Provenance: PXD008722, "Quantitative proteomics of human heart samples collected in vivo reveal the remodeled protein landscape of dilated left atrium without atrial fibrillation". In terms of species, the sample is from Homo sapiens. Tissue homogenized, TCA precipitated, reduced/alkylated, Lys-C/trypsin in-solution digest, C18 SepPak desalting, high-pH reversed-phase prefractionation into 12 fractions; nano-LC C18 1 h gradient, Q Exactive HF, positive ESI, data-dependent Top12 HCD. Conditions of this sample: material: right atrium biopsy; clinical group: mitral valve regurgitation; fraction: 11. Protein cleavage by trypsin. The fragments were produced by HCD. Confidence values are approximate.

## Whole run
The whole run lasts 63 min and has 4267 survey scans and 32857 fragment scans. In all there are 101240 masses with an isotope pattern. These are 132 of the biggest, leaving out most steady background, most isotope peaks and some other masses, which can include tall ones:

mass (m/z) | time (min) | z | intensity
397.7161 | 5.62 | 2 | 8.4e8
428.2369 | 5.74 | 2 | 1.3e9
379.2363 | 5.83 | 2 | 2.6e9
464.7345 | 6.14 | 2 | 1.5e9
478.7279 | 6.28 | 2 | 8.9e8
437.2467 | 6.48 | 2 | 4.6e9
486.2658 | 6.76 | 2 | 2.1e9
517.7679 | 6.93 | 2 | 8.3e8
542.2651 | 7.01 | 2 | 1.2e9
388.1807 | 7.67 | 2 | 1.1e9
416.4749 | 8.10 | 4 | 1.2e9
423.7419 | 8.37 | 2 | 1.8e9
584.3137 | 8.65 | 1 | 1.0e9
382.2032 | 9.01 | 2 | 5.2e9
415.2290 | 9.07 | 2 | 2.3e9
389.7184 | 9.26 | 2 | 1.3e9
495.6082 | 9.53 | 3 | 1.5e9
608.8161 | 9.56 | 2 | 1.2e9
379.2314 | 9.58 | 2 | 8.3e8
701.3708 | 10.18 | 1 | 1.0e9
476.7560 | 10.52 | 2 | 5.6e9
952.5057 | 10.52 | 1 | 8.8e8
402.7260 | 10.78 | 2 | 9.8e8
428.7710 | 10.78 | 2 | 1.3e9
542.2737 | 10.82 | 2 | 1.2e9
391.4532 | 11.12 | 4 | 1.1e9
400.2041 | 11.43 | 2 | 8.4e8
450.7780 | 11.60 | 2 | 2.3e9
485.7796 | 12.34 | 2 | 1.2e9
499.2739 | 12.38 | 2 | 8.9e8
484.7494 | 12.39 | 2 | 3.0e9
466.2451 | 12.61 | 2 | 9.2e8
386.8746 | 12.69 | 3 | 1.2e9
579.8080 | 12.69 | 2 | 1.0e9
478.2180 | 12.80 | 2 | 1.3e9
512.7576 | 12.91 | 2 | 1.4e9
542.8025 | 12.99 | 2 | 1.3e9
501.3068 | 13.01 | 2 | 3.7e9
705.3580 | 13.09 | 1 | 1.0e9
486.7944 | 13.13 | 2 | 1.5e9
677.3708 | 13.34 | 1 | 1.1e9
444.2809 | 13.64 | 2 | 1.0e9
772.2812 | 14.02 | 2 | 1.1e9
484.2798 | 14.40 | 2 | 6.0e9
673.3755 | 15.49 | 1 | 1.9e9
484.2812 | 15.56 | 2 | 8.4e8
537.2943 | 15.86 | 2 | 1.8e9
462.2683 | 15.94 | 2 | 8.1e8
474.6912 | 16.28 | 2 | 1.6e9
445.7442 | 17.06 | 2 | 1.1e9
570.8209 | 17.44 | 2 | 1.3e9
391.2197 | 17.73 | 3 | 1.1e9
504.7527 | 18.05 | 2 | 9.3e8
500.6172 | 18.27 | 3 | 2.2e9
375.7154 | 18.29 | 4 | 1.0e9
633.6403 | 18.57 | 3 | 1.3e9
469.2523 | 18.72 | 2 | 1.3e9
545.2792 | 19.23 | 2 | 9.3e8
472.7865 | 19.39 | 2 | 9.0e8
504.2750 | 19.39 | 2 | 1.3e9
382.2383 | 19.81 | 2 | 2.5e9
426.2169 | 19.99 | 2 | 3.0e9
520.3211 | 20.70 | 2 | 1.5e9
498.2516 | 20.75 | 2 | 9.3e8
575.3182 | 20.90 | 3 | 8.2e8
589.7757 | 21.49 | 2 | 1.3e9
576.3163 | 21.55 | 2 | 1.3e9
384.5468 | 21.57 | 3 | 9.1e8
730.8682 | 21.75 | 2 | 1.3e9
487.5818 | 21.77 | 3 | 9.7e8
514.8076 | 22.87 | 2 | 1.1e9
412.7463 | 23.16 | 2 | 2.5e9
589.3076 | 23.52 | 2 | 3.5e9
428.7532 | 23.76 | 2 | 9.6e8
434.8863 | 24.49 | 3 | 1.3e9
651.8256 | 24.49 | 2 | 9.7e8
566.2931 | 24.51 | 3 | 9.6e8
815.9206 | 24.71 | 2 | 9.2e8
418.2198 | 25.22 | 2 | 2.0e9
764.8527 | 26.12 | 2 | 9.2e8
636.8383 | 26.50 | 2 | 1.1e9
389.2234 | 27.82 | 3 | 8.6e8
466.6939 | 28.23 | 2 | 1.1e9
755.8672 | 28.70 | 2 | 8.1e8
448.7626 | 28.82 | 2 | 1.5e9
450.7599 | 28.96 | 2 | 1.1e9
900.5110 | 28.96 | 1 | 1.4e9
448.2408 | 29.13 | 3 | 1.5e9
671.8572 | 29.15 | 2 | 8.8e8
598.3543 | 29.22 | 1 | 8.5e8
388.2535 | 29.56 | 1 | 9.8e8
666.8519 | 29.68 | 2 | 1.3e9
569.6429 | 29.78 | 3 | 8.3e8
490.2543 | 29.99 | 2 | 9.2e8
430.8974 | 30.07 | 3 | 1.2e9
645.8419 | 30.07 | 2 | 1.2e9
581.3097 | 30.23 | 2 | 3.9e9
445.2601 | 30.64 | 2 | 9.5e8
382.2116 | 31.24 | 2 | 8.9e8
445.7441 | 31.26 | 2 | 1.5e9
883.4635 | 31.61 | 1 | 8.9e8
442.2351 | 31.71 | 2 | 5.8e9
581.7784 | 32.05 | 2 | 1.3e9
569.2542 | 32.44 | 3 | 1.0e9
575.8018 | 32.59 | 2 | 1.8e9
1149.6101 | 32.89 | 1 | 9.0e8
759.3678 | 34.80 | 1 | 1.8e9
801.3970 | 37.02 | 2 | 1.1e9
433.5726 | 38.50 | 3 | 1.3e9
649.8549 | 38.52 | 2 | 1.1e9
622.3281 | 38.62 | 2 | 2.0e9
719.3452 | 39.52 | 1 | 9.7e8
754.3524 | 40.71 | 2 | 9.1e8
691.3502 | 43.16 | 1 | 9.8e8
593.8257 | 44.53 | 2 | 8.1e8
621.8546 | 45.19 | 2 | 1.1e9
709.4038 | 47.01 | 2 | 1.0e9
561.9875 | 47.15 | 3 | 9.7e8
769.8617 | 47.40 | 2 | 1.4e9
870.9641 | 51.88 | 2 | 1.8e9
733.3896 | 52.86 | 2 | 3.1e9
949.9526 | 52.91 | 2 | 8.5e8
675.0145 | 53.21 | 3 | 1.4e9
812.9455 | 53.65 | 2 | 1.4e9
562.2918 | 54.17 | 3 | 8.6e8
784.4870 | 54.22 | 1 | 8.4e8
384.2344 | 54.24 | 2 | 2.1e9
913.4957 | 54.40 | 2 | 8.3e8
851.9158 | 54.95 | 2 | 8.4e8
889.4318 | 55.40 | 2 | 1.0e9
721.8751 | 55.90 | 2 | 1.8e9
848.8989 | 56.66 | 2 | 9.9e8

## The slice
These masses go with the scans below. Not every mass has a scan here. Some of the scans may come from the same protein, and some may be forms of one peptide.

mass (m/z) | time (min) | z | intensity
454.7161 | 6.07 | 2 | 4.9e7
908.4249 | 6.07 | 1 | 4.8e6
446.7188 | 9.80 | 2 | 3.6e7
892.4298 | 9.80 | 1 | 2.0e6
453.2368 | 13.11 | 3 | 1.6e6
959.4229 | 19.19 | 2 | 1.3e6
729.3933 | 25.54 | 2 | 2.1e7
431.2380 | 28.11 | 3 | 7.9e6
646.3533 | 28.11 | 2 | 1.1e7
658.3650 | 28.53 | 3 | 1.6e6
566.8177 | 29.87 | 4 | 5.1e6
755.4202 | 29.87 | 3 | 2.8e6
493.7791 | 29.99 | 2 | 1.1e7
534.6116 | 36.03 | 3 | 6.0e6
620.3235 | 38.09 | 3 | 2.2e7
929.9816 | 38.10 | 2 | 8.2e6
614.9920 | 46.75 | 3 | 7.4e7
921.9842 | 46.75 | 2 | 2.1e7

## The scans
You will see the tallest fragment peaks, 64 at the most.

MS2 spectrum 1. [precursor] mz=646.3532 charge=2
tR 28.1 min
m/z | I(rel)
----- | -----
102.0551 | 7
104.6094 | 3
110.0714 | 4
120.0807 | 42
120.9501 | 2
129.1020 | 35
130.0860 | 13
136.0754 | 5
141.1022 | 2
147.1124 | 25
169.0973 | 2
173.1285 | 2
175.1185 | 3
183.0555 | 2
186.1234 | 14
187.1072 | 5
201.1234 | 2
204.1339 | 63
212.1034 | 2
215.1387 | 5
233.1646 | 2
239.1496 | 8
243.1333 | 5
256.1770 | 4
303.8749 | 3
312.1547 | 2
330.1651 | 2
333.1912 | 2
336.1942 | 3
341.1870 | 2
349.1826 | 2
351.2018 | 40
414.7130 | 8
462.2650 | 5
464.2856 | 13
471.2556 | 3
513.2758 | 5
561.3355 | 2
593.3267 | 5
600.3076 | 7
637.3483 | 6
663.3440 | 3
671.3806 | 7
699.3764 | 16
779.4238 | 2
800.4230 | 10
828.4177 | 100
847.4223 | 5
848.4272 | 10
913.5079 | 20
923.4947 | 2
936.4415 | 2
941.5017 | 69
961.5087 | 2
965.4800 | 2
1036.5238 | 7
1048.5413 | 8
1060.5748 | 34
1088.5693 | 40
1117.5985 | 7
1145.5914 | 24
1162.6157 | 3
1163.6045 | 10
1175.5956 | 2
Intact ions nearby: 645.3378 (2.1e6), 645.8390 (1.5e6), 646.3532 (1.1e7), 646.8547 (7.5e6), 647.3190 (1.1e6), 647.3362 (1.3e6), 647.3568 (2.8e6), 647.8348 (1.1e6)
Marked peaks:
mz,ion
147.1124,y1+
204.1339,y2+
351.2018,y3+
464.2856,y4+
593.3267,y5+
779.4238,y7+
1036.5238,y10+
256.1770,b2+
513.2758,b5+
600.3076,b6+
699.3764,b7+
828.4177,b8+
414.7130,b8++
941.5017,b9+
471.2556,b9++
1088.5693,b10+
1145.5914,b11+
129.1020,y1-H2O+
130.0860,y1-NH3+
186.1234,y2-H2O+
187.1072,y2-NH3+
333.1912,y3-H2O+
1175.5956,y11-NH3+
239.1496,b2-NH3+
341.1870,b7-H2O++
923.4947,b9-H2O+
671.3806,a7+
800.4230,a8+
913.5079,a9+
1060.5748,a10+
1117.5985,a11+
637.3483,parent-H2O++
215.1387,int(EL-CO)
243.1333,int(EL)
102.0551,immonium E
120.0807,immonium F
What it could be: {"VRAGESVELFGK": 0.99}

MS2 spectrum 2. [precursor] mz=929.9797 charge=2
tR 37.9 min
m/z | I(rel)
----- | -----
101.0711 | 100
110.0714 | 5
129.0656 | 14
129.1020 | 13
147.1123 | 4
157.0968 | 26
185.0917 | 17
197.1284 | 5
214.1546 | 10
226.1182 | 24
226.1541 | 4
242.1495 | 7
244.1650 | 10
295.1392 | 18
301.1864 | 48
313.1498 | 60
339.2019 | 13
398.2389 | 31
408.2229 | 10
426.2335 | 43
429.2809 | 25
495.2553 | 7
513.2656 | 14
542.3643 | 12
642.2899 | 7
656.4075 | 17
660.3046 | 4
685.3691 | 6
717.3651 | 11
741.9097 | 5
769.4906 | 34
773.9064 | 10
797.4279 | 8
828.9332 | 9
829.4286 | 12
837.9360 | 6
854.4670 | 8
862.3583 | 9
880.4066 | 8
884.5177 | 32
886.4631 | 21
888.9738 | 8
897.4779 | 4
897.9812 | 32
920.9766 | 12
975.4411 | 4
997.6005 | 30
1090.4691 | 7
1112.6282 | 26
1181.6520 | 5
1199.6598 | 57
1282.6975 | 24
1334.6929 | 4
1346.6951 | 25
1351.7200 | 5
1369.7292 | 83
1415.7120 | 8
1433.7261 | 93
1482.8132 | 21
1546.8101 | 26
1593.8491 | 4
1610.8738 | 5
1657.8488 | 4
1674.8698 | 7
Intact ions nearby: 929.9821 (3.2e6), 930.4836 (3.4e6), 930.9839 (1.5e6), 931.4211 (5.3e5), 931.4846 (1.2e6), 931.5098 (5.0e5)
Marked peaks:
mz,ion
147.1123,y1+
244.1650,y2+
301.1864,y3+
429.2809,y4+
542.3643,y5+
656.4075,y6+
769.4906,y7+
884.5177,y8+
997.6005,y9+
1112.6282,y10+
1199.6598,y11+
1346.6951,y12+
1433.7261,y13+
717.3651,y13++
1546.8101,y14+
773.9064,y14++
1674.8698,y15+
837.9360,y15++
886.4631,y16++
185.0917,b2+
313.1498,b3+
426.2335,b4+
513.2656,b5+
660.3046,b6+
862.3583,b8+
975.4411,b9+
1090.4691,b10+
129.1020,y1-H2O+
226.1541,y2-H2O+
1181.6520,y11-H2O+
1282.6975,y12-CH4SO+
1369.7292,y13-CH4SO+
1415.7120,y13-H2O+
685.3691,y13-CH4SO++
1482.8132,y14-CH4SO+
741.9097,y14-CH4SO++
1610.8738,y15-CH4SO+
1657.8488,y15-NH3+
828.9332,y15-H2O++
829.4286,y15-NH3++
854.4670,y16-CH4SO++
295.1392,b3-H2O+
408.2229,b4-H2O+
495.2553,b5-H2O+
642.2899,b6-H2O+
157.0968,a2+
398.2389,a4+
897.9812,parent-CH4SO++
920.9766,parent-H2O++
214.1546,int(QI-CO)
226.1182,int(PQ)
242.1495,int(QI)
339.2019,int(PQI)
101.0711,immonium Q
What it could be: {"SPQISM[Oxidation]SDIDLNLKGPK": 0.99}

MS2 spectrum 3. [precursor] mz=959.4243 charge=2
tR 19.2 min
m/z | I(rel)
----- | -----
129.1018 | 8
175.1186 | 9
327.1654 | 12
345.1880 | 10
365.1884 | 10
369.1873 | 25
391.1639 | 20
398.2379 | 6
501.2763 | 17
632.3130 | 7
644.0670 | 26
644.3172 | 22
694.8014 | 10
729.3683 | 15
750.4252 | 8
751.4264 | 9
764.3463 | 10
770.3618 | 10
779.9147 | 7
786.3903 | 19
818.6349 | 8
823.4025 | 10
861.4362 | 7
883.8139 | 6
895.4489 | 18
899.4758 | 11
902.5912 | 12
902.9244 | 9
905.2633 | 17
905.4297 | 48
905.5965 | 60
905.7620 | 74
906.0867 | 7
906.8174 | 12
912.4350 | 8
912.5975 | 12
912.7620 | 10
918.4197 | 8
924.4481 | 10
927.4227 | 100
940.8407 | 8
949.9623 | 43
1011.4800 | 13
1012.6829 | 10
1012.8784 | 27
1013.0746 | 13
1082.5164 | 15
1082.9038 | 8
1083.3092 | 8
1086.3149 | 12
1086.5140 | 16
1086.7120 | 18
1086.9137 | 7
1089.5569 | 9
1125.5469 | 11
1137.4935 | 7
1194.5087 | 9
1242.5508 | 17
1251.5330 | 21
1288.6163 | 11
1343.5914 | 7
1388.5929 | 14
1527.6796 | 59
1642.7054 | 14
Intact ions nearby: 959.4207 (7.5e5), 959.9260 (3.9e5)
Marked peaks:
mz,ion
175.1186,y1+
823.4025,y7+
924.4481,y8+
1011.4800,y9+
1082.5164,y10+
1242.5508,y11+
1343.5914,y12+
1527.6796,y14+
764.3463,y14++
1642.7054,y15+
391.1639,b3+
327.1654,b3-CH4SO+
927.4227,parent-CH4SO++
What it could be: {"KM[Oxidation]DPSTC[Carbamidomethyl]ASTGSVQW[Trp->Kynurenin]SR": 0.80}

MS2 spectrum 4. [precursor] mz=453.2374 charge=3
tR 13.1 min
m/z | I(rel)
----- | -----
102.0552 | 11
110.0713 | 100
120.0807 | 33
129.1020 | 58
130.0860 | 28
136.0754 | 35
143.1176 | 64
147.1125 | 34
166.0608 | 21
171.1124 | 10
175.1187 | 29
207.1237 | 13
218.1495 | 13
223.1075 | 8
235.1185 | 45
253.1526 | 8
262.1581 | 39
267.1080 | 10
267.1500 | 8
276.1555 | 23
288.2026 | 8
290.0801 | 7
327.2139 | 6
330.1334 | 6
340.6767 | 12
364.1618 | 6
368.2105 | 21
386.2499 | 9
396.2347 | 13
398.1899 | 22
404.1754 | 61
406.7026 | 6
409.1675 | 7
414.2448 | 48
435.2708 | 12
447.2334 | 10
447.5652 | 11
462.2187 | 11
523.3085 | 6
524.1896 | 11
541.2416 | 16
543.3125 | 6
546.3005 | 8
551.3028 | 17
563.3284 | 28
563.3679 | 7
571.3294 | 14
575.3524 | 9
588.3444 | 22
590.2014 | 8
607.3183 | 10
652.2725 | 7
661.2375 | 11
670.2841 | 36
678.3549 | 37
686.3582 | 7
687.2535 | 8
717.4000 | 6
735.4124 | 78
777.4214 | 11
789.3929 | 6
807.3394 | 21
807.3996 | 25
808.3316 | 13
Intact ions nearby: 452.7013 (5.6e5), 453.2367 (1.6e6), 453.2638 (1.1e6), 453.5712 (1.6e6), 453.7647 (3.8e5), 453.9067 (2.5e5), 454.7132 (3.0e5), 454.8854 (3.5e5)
Marked peaks:
mz,ion
175.1187,y1+
288.2026,y2+
435.2708,y3+
563.3284,y4+
678.3549,y5+
807.3996,y6+
327.2139,b3+
414.2448,b4+
551.3028,b5+
276.1555,b5++
340.6767,b6++
398.1899,b7++
462.2187,b8++
546.3005,y4-NH3+
789.3929,y6-H2O+
396.2347,b4-H2O+
267.1500,b5-H2O++
386.2499,a4+
523.3085,a5+
447.2334,parent-H2O+++
447.5652,parent-NH3+++
102.0552,immonium E
110.0713,immonium H
120.0807,immonium F
What it could be: {"RAVSHEDQFLR": 0.99}

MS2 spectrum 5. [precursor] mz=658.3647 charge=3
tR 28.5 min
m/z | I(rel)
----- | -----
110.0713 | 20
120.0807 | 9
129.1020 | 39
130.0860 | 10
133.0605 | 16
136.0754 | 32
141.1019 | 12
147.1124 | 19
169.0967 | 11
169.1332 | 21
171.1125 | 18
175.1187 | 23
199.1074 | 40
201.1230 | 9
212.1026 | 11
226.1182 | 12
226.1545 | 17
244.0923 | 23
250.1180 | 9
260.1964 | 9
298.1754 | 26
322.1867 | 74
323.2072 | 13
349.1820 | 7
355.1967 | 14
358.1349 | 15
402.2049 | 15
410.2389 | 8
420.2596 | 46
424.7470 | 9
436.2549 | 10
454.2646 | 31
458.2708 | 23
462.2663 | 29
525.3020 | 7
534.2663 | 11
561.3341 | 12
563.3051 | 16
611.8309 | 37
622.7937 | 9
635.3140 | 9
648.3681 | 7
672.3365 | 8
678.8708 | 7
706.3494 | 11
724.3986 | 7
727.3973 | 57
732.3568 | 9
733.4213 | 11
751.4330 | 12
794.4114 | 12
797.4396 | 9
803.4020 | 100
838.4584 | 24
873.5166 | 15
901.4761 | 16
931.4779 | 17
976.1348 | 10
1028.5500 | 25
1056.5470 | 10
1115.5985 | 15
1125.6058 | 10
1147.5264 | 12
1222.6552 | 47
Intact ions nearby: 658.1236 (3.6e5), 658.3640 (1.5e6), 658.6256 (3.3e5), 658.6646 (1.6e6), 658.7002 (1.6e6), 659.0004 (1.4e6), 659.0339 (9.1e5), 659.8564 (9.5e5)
Marked peaks:
mz,ion
175.1187,y1+
322.1867,y2+
534.2663,y4+
635.3140,y5+
706.3494,y6+
803.4020,y7+
402.2049,y7++
1028.5500,y9+
1125.6058,y10+
563.3051,y10++
1222.6552,y11+
611.8309,y11++
838.4584,y15++
199.1074,b2+
298.1754,b3+
751.4330,b7+
424.7470,b8++
733.4213,b7-H2O+
171.1125,a2+
141.1019,int(PA-CO)
169.0967,int(PA)
226.1545,int(PK)
323.2072,int(PPK)
355.1967,int(PEK)
420.2596,int(PPPK)
454.2646,int(VPEK)
648.3681,int(PEKVPP)
120.0807,immonium F
What it could be: {"TPVPEKVPPPKPATPDFR": 0.99}

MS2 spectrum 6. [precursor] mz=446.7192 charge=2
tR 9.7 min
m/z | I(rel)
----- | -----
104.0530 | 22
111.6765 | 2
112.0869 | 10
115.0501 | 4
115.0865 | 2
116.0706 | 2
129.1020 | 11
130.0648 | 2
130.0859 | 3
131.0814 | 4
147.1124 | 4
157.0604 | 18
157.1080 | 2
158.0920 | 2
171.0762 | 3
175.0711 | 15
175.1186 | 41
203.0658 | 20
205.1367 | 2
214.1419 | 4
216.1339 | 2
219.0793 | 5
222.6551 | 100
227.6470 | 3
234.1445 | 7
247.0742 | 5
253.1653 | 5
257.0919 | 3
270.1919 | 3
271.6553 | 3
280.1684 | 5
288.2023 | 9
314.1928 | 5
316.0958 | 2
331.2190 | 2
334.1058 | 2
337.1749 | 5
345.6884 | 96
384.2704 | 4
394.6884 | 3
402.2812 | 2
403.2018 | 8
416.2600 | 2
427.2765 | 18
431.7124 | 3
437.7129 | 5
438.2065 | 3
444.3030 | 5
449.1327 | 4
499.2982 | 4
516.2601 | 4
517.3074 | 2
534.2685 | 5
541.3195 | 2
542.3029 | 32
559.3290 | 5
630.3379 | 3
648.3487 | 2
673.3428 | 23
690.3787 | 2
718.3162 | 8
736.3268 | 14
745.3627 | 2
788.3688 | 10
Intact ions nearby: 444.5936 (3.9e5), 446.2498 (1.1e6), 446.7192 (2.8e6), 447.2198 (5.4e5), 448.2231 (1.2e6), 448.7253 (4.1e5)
Marked peaks:
mz,ion
175.1186,y1+
331.2190,y2+
444.3030,y3+
559.3290,y4+
280.1684,y4++
345.6884,y5++
403.2018,y6++
203.0658,b2+
334.1058,b3+
449.1327,b4+
718.3162,b6+
157.1080,y1-H2O+
158.0920,y1-NH3+
314.1928,y2-NH3+
427.2765,y3-NH3+
541.3195,y4-H2O+
542.3029,y4-NH3+
271.6553,y4-NH3++
673.3428,y5-NH3+
337.1749,y5-NH3++
788.3688,y6-NH3+
394.6884,y6-NH3++
316.0958,b3-H2O+
175.0711,a2+
437.7129,parent-H2O++
438.2065,parent-NH3++
219.0793,int(DM-CO)
247.0742,int(DM)
270.1919,int(LR)
516.2601,int(MDLR)
104.0530,immonium M
112.0869,immonium R-NH3
What it could be: {"SDMDLRR": 0.99}

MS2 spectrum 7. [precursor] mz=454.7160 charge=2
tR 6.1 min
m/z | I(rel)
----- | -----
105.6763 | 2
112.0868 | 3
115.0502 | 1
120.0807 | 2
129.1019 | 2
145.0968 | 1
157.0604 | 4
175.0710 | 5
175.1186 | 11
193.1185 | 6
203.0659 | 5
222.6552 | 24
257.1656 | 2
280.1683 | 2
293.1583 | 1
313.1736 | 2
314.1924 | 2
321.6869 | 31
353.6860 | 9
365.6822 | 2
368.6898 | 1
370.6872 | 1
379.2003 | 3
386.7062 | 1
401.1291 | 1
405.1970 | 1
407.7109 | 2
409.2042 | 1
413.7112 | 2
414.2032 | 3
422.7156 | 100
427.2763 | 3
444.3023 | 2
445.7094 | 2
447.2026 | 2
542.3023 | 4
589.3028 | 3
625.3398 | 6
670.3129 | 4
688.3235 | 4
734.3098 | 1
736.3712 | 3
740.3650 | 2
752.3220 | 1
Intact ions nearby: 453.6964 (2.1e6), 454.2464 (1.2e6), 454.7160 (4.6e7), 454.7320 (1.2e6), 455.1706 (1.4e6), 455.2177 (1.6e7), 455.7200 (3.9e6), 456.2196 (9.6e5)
Compared with scan 6, the neutral mass is about 15.99 Da heavier. Shared peaks include scan 6's b2+, y1+, y3+ and y4++. Shifted by that mass, divided by the ion's charge: scan 6's b6+ to 734.3098, y5++ to 353.6860.
Marked peaks:
mz,ion
175.1186,y1+
444.3023,y3+
280.1683,y4++
353.6860,y5++
203.0659,b2+
734.3098,b6+
314.1924,y2-NH3+
427.2763,y3-NH3+
542.3023,y4-NH3+
321.6869,y5-CH4SO++
401.1291,b4-CH4SO+
670.3129,b6-CH4SO+
175.0710,a2+
422.7156,parent-CH4SO++
445.7094,parent-H2O++
112.0868,immonium R-NH3
What it could be: {"SDM[Oxidation]DLRR": 0.99}

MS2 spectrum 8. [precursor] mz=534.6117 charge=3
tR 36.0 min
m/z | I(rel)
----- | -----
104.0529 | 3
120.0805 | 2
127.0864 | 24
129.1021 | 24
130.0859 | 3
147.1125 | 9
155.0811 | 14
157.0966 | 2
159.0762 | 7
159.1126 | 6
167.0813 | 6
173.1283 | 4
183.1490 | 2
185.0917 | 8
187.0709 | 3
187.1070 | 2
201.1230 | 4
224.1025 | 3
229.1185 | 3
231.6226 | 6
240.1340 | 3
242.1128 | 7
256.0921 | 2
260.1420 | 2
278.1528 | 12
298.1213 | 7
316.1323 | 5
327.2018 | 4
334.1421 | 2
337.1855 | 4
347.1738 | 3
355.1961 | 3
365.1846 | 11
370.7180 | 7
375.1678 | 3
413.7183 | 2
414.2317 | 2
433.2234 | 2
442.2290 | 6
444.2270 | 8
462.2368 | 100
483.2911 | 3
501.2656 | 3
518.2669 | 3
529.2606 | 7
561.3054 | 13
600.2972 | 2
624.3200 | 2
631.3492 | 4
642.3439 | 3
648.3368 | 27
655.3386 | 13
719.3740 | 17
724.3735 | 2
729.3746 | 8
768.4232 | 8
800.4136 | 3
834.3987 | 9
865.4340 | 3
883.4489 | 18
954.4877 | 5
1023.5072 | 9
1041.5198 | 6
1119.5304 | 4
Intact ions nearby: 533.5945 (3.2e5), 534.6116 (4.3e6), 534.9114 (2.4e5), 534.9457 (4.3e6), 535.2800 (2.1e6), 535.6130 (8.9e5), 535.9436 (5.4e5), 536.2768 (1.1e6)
Marked peaks:
mz,ion
147.1125,y1+
278.1528,y2+
365.1846,y3+
462.2368,y4+
231.6226,y4++
561.3054,y5+
648.3368,y6+
719.3740,y7+
834.3987,y8+
1119.5304,y11+
624.3200,y12++
724.3735,y14++
155.0811,b2+
242.1128,b3+
355.1961,b4+
483.2911,b5+
655.3386,b7+
768.4232,b8+
883.4489,b9+
442.2290,b9++
954.4877,b10+
1041.5198,b11+
129.1021,y1-H2O+
130.0859,y1-NH3+
260.1420,y2-H2O+
347.1738,y3-H2O+
444.2270,y4-H2O+
224.1025,b3-H2O+
337.1855,b4-H2O+
865.4340,b9-H2O+
433.2234,b9-H2O++
1023.5072,b11-H2O+
127.0864,a2+
327.2018,a4+
157.0966,int(PS-CO)
159.0762,int(AS)
159.1126,int(SV-CO)
167.0813,int(PS-H2O)
173.1283,int(SL-CO)
185.0917,int(PS)
187.0709,int(DA)
187.1070,int(SV)
201.1230,int(SL)
229.1185,int(DL)
298.1213,int(PSM-H2O)
316.1323,int(PSM)
414.2317,int(LKGD)
104.0529,immonium M
What it could be: {"GPSLKGDLDASVPSMK": 0.99}

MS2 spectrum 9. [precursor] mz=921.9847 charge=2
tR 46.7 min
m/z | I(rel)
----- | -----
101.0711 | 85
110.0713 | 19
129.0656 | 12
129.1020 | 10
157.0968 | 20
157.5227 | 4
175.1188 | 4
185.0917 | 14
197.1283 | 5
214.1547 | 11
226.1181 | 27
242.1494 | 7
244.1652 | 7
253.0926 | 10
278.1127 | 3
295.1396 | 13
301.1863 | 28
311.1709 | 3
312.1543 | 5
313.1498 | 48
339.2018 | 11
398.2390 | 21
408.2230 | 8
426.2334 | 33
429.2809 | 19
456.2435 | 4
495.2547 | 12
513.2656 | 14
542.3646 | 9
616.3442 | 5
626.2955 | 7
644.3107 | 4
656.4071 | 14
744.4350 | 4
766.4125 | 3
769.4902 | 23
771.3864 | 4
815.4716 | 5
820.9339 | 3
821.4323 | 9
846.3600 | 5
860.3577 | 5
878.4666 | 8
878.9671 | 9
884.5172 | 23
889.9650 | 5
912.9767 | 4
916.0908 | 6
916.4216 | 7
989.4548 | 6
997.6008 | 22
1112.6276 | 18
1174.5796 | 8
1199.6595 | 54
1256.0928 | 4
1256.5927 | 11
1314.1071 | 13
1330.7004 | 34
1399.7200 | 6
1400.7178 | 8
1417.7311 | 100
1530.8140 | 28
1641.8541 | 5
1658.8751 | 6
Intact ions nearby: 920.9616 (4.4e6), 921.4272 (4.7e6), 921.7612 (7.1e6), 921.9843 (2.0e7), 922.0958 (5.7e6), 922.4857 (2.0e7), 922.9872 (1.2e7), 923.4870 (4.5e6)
Against scan 2, this peptide measures about 15.99 Da lighter. The peaks in common include that scan's y4+, y5+, y6+, y7+, y8+, y9+, y10+ and y11+. Moved by the same mass: scan 2's b6+ to 644.3107, b8+ to 846.3600, y12+ to 1330.7004, y13+ to 1417.7311, y14+ to 1530.8140.
Marked peaks:
mz,ion
244.1652,y2+
301.1863,y3+
429.2809,y4+
542.3646,y5+
656.4071,y6+
769.4902,y7+
884.5172,y8+
997.6008,y9+
1112.6276,y10+
1199.6595,y11+
1330.7004,y12+
1417.7311,y13+
1530.8140,y14+
1658.8751,y15+
878.4666,y16++
185.0917,b2+
313.1498,b3+
426.2334,b4+
513.2656,b5+
644.3107,b6+
846.3600,b8+
129.1020,y1-H2O+
1399.7200,y13-H2O+
1641.8541,y15-NH3+
820.9339,y15-H2O++
821.4323,y15-NH3++
295.1396,b3-H2O+
408.2230,b4-H2O+
495.2547,b5-H2O+
626.2955,b6-H2O+
157.0968,a2+
398.2390,a4+
912.9767,parent-H2O++
214.1547,int(QI-CO)
226.1181,int(PQ)
242.1494,int(QI)
339.2018,int(PQI)
456.2435,int(IDLN)
101.0711,immonium Q
878.9671,y16++ isotope
1400.7178,y13-H2O+ isotope
What it could be: {"SPQISMSDIDLNLKGPK": 0.99}

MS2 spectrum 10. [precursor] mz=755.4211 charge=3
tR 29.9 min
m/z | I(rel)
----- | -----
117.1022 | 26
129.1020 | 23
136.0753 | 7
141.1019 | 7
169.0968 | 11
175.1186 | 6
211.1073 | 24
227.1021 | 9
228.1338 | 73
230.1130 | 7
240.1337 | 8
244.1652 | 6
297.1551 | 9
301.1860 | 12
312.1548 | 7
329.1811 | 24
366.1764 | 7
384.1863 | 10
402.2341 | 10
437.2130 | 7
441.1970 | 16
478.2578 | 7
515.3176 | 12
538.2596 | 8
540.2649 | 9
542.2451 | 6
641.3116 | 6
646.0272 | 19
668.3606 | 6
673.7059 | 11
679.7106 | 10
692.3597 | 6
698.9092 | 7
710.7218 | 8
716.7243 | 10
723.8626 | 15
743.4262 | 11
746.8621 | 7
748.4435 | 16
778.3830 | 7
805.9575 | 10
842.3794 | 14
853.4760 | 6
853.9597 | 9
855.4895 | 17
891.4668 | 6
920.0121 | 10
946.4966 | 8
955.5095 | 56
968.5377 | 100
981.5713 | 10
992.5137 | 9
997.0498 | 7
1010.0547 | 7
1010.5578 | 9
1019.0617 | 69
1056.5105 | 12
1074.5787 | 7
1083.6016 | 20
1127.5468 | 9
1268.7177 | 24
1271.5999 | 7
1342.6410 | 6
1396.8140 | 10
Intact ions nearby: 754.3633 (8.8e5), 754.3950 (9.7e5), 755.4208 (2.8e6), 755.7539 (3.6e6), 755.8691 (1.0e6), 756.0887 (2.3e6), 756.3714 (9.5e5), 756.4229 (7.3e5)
Marked peaks:
mz,ion
244.1652,y2+
301.1860,y3+
402.2341,y4+
515.3176,y5+
743.4262,y7+
955.5095,y9+
478.2578,y9++
1083.6016,y10+
1268.7177,y12+
1396.8140,y13+
698.9092,y13++
748.4435,y14++
805.9575,y15++
855.4895,y16++
920.0121,y17++
968.5377,y18++
646.0272,y18+++
1019.0617,y19++
679.7106,y19+++
228.1338,b2+
329.1811,b3+
129.1020,y1-H2O+
1010.0547,y19-H2O++
1010.5578,y19-NH3++
1074.5787,y20-NH3++
211.1073,b2-NH3+
312.1548,b3-NH3+
227.1021,int(PE)
230.1130,int(QT)
441.1970,int(PEVD)
540.2649,int(PEVDV)
668.3606,int(PEVDVK)
What it could be: {"VQTPEVDVKGKKPDIDITGPK": 0.99}

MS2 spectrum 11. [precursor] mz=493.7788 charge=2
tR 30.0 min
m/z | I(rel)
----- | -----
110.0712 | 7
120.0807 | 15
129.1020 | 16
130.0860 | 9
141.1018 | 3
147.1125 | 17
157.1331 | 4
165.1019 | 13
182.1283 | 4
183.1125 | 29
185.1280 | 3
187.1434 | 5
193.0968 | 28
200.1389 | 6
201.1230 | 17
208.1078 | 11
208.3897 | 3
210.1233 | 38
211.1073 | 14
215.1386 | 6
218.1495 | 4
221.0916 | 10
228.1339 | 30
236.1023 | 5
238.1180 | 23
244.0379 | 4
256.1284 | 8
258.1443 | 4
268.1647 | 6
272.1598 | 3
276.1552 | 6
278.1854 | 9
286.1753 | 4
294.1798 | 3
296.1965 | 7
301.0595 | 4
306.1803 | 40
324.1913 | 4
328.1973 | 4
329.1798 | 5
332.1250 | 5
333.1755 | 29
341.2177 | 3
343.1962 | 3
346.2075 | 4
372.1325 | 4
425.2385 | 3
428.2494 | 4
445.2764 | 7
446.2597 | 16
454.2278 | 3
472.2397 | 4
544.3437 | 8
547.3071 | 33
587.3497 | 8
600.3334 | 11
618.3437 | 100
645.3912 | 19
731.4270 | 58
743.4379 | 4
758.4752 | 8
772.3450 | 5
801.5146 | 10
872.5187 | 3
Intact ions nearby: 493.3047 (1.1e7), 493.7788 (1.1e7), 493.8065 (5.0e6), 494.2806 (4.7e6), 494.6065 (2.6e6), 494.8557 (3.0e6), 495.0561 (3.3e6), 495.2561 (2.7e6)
Marked peaks: none
What it could be: no peptide assigned
Several fragments fit a peptide of similar m/z: LNITVVQAK, charge 2, m/z 493.31; its peaks: y1+ 147.1125, y2+ 218.1495, b2+ 228.1339, b3+ 341.2177, y3+ 346.2075, y4+ 445.2764, y5+ 544.3437, y6+ 645.3912, y7+ 758.4752, y8+ 872.5187

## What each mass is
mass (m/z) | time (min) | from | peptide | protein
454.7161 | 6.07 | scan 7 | SDM[Oxidation]DLRR | ACTR1B (or a close relative)
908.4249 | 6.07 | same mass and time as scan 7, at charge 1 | SDM[Oxidation]DLRR | ACTR1B (or a close relative)
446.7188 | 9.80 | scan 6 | SDMDLRR | ACTR1B (or a close relative)
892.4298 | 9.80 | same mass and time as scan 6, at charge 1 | SDMDLRR | ACTR1B (or a close relative)
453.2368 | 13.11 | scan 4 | RAVSHEDQFLR | ADAM10
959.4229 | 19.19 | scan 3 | KM[Oxidation]DPSTC[Carbamidomethyl]ASTGSVQW[Trp->Kynurenin]SR (uncertain) | ADAM10, if the peptide is right
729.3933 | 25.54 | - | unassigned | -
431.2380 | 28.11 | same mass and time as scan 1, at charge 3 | VRAGESVELFGK | MYLK
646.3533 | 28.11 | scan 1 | VRAGESVELFGK | MYLK
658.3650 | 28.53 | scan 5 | TPVPEKVPPPKPATPDFR | MYLK
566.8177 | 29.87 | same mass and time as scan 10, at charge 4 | VQTPEVDVKGKKPDIDITGPK | AHNAK
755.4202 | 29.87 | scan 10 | VQTPEVDVKGKKPDIDITGPK | AHNAK
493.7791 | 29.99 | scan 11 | unassigned | -
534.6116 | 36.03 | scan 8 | GPSLKGDLDASVPSMK | AHNAK
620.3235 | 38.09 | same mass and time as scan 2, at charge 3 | SPQISM[Oxidation]SDIDLNLKGPK | AHNAK
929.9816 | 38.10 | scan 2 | SPQISM[Oxidation]SDIDLNLKGPK | AHNAK
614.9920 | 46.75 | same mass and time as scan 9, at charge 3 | SPQISMSDIDLNLKGPK | AHNAK
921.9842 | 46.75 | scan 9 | SPQISMSDIDLNLKGPK | AHNAK

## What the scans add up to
- Scans 1 and 5: 2 peptides of Myosin light chain kinase, smooth muscle (MYLK, Q15746). These scans cover residues 965-982 and 1249-1260 of its 1914 residues.
- Scans 2, 8, 9 and 10: 3 peptides of Neuroblast differentiation-associated protein AHNAK (AHNAK, Q09666). These scans cover residues 3364-3384, 4516-4532 and 5308-5323 of its 5890 residues.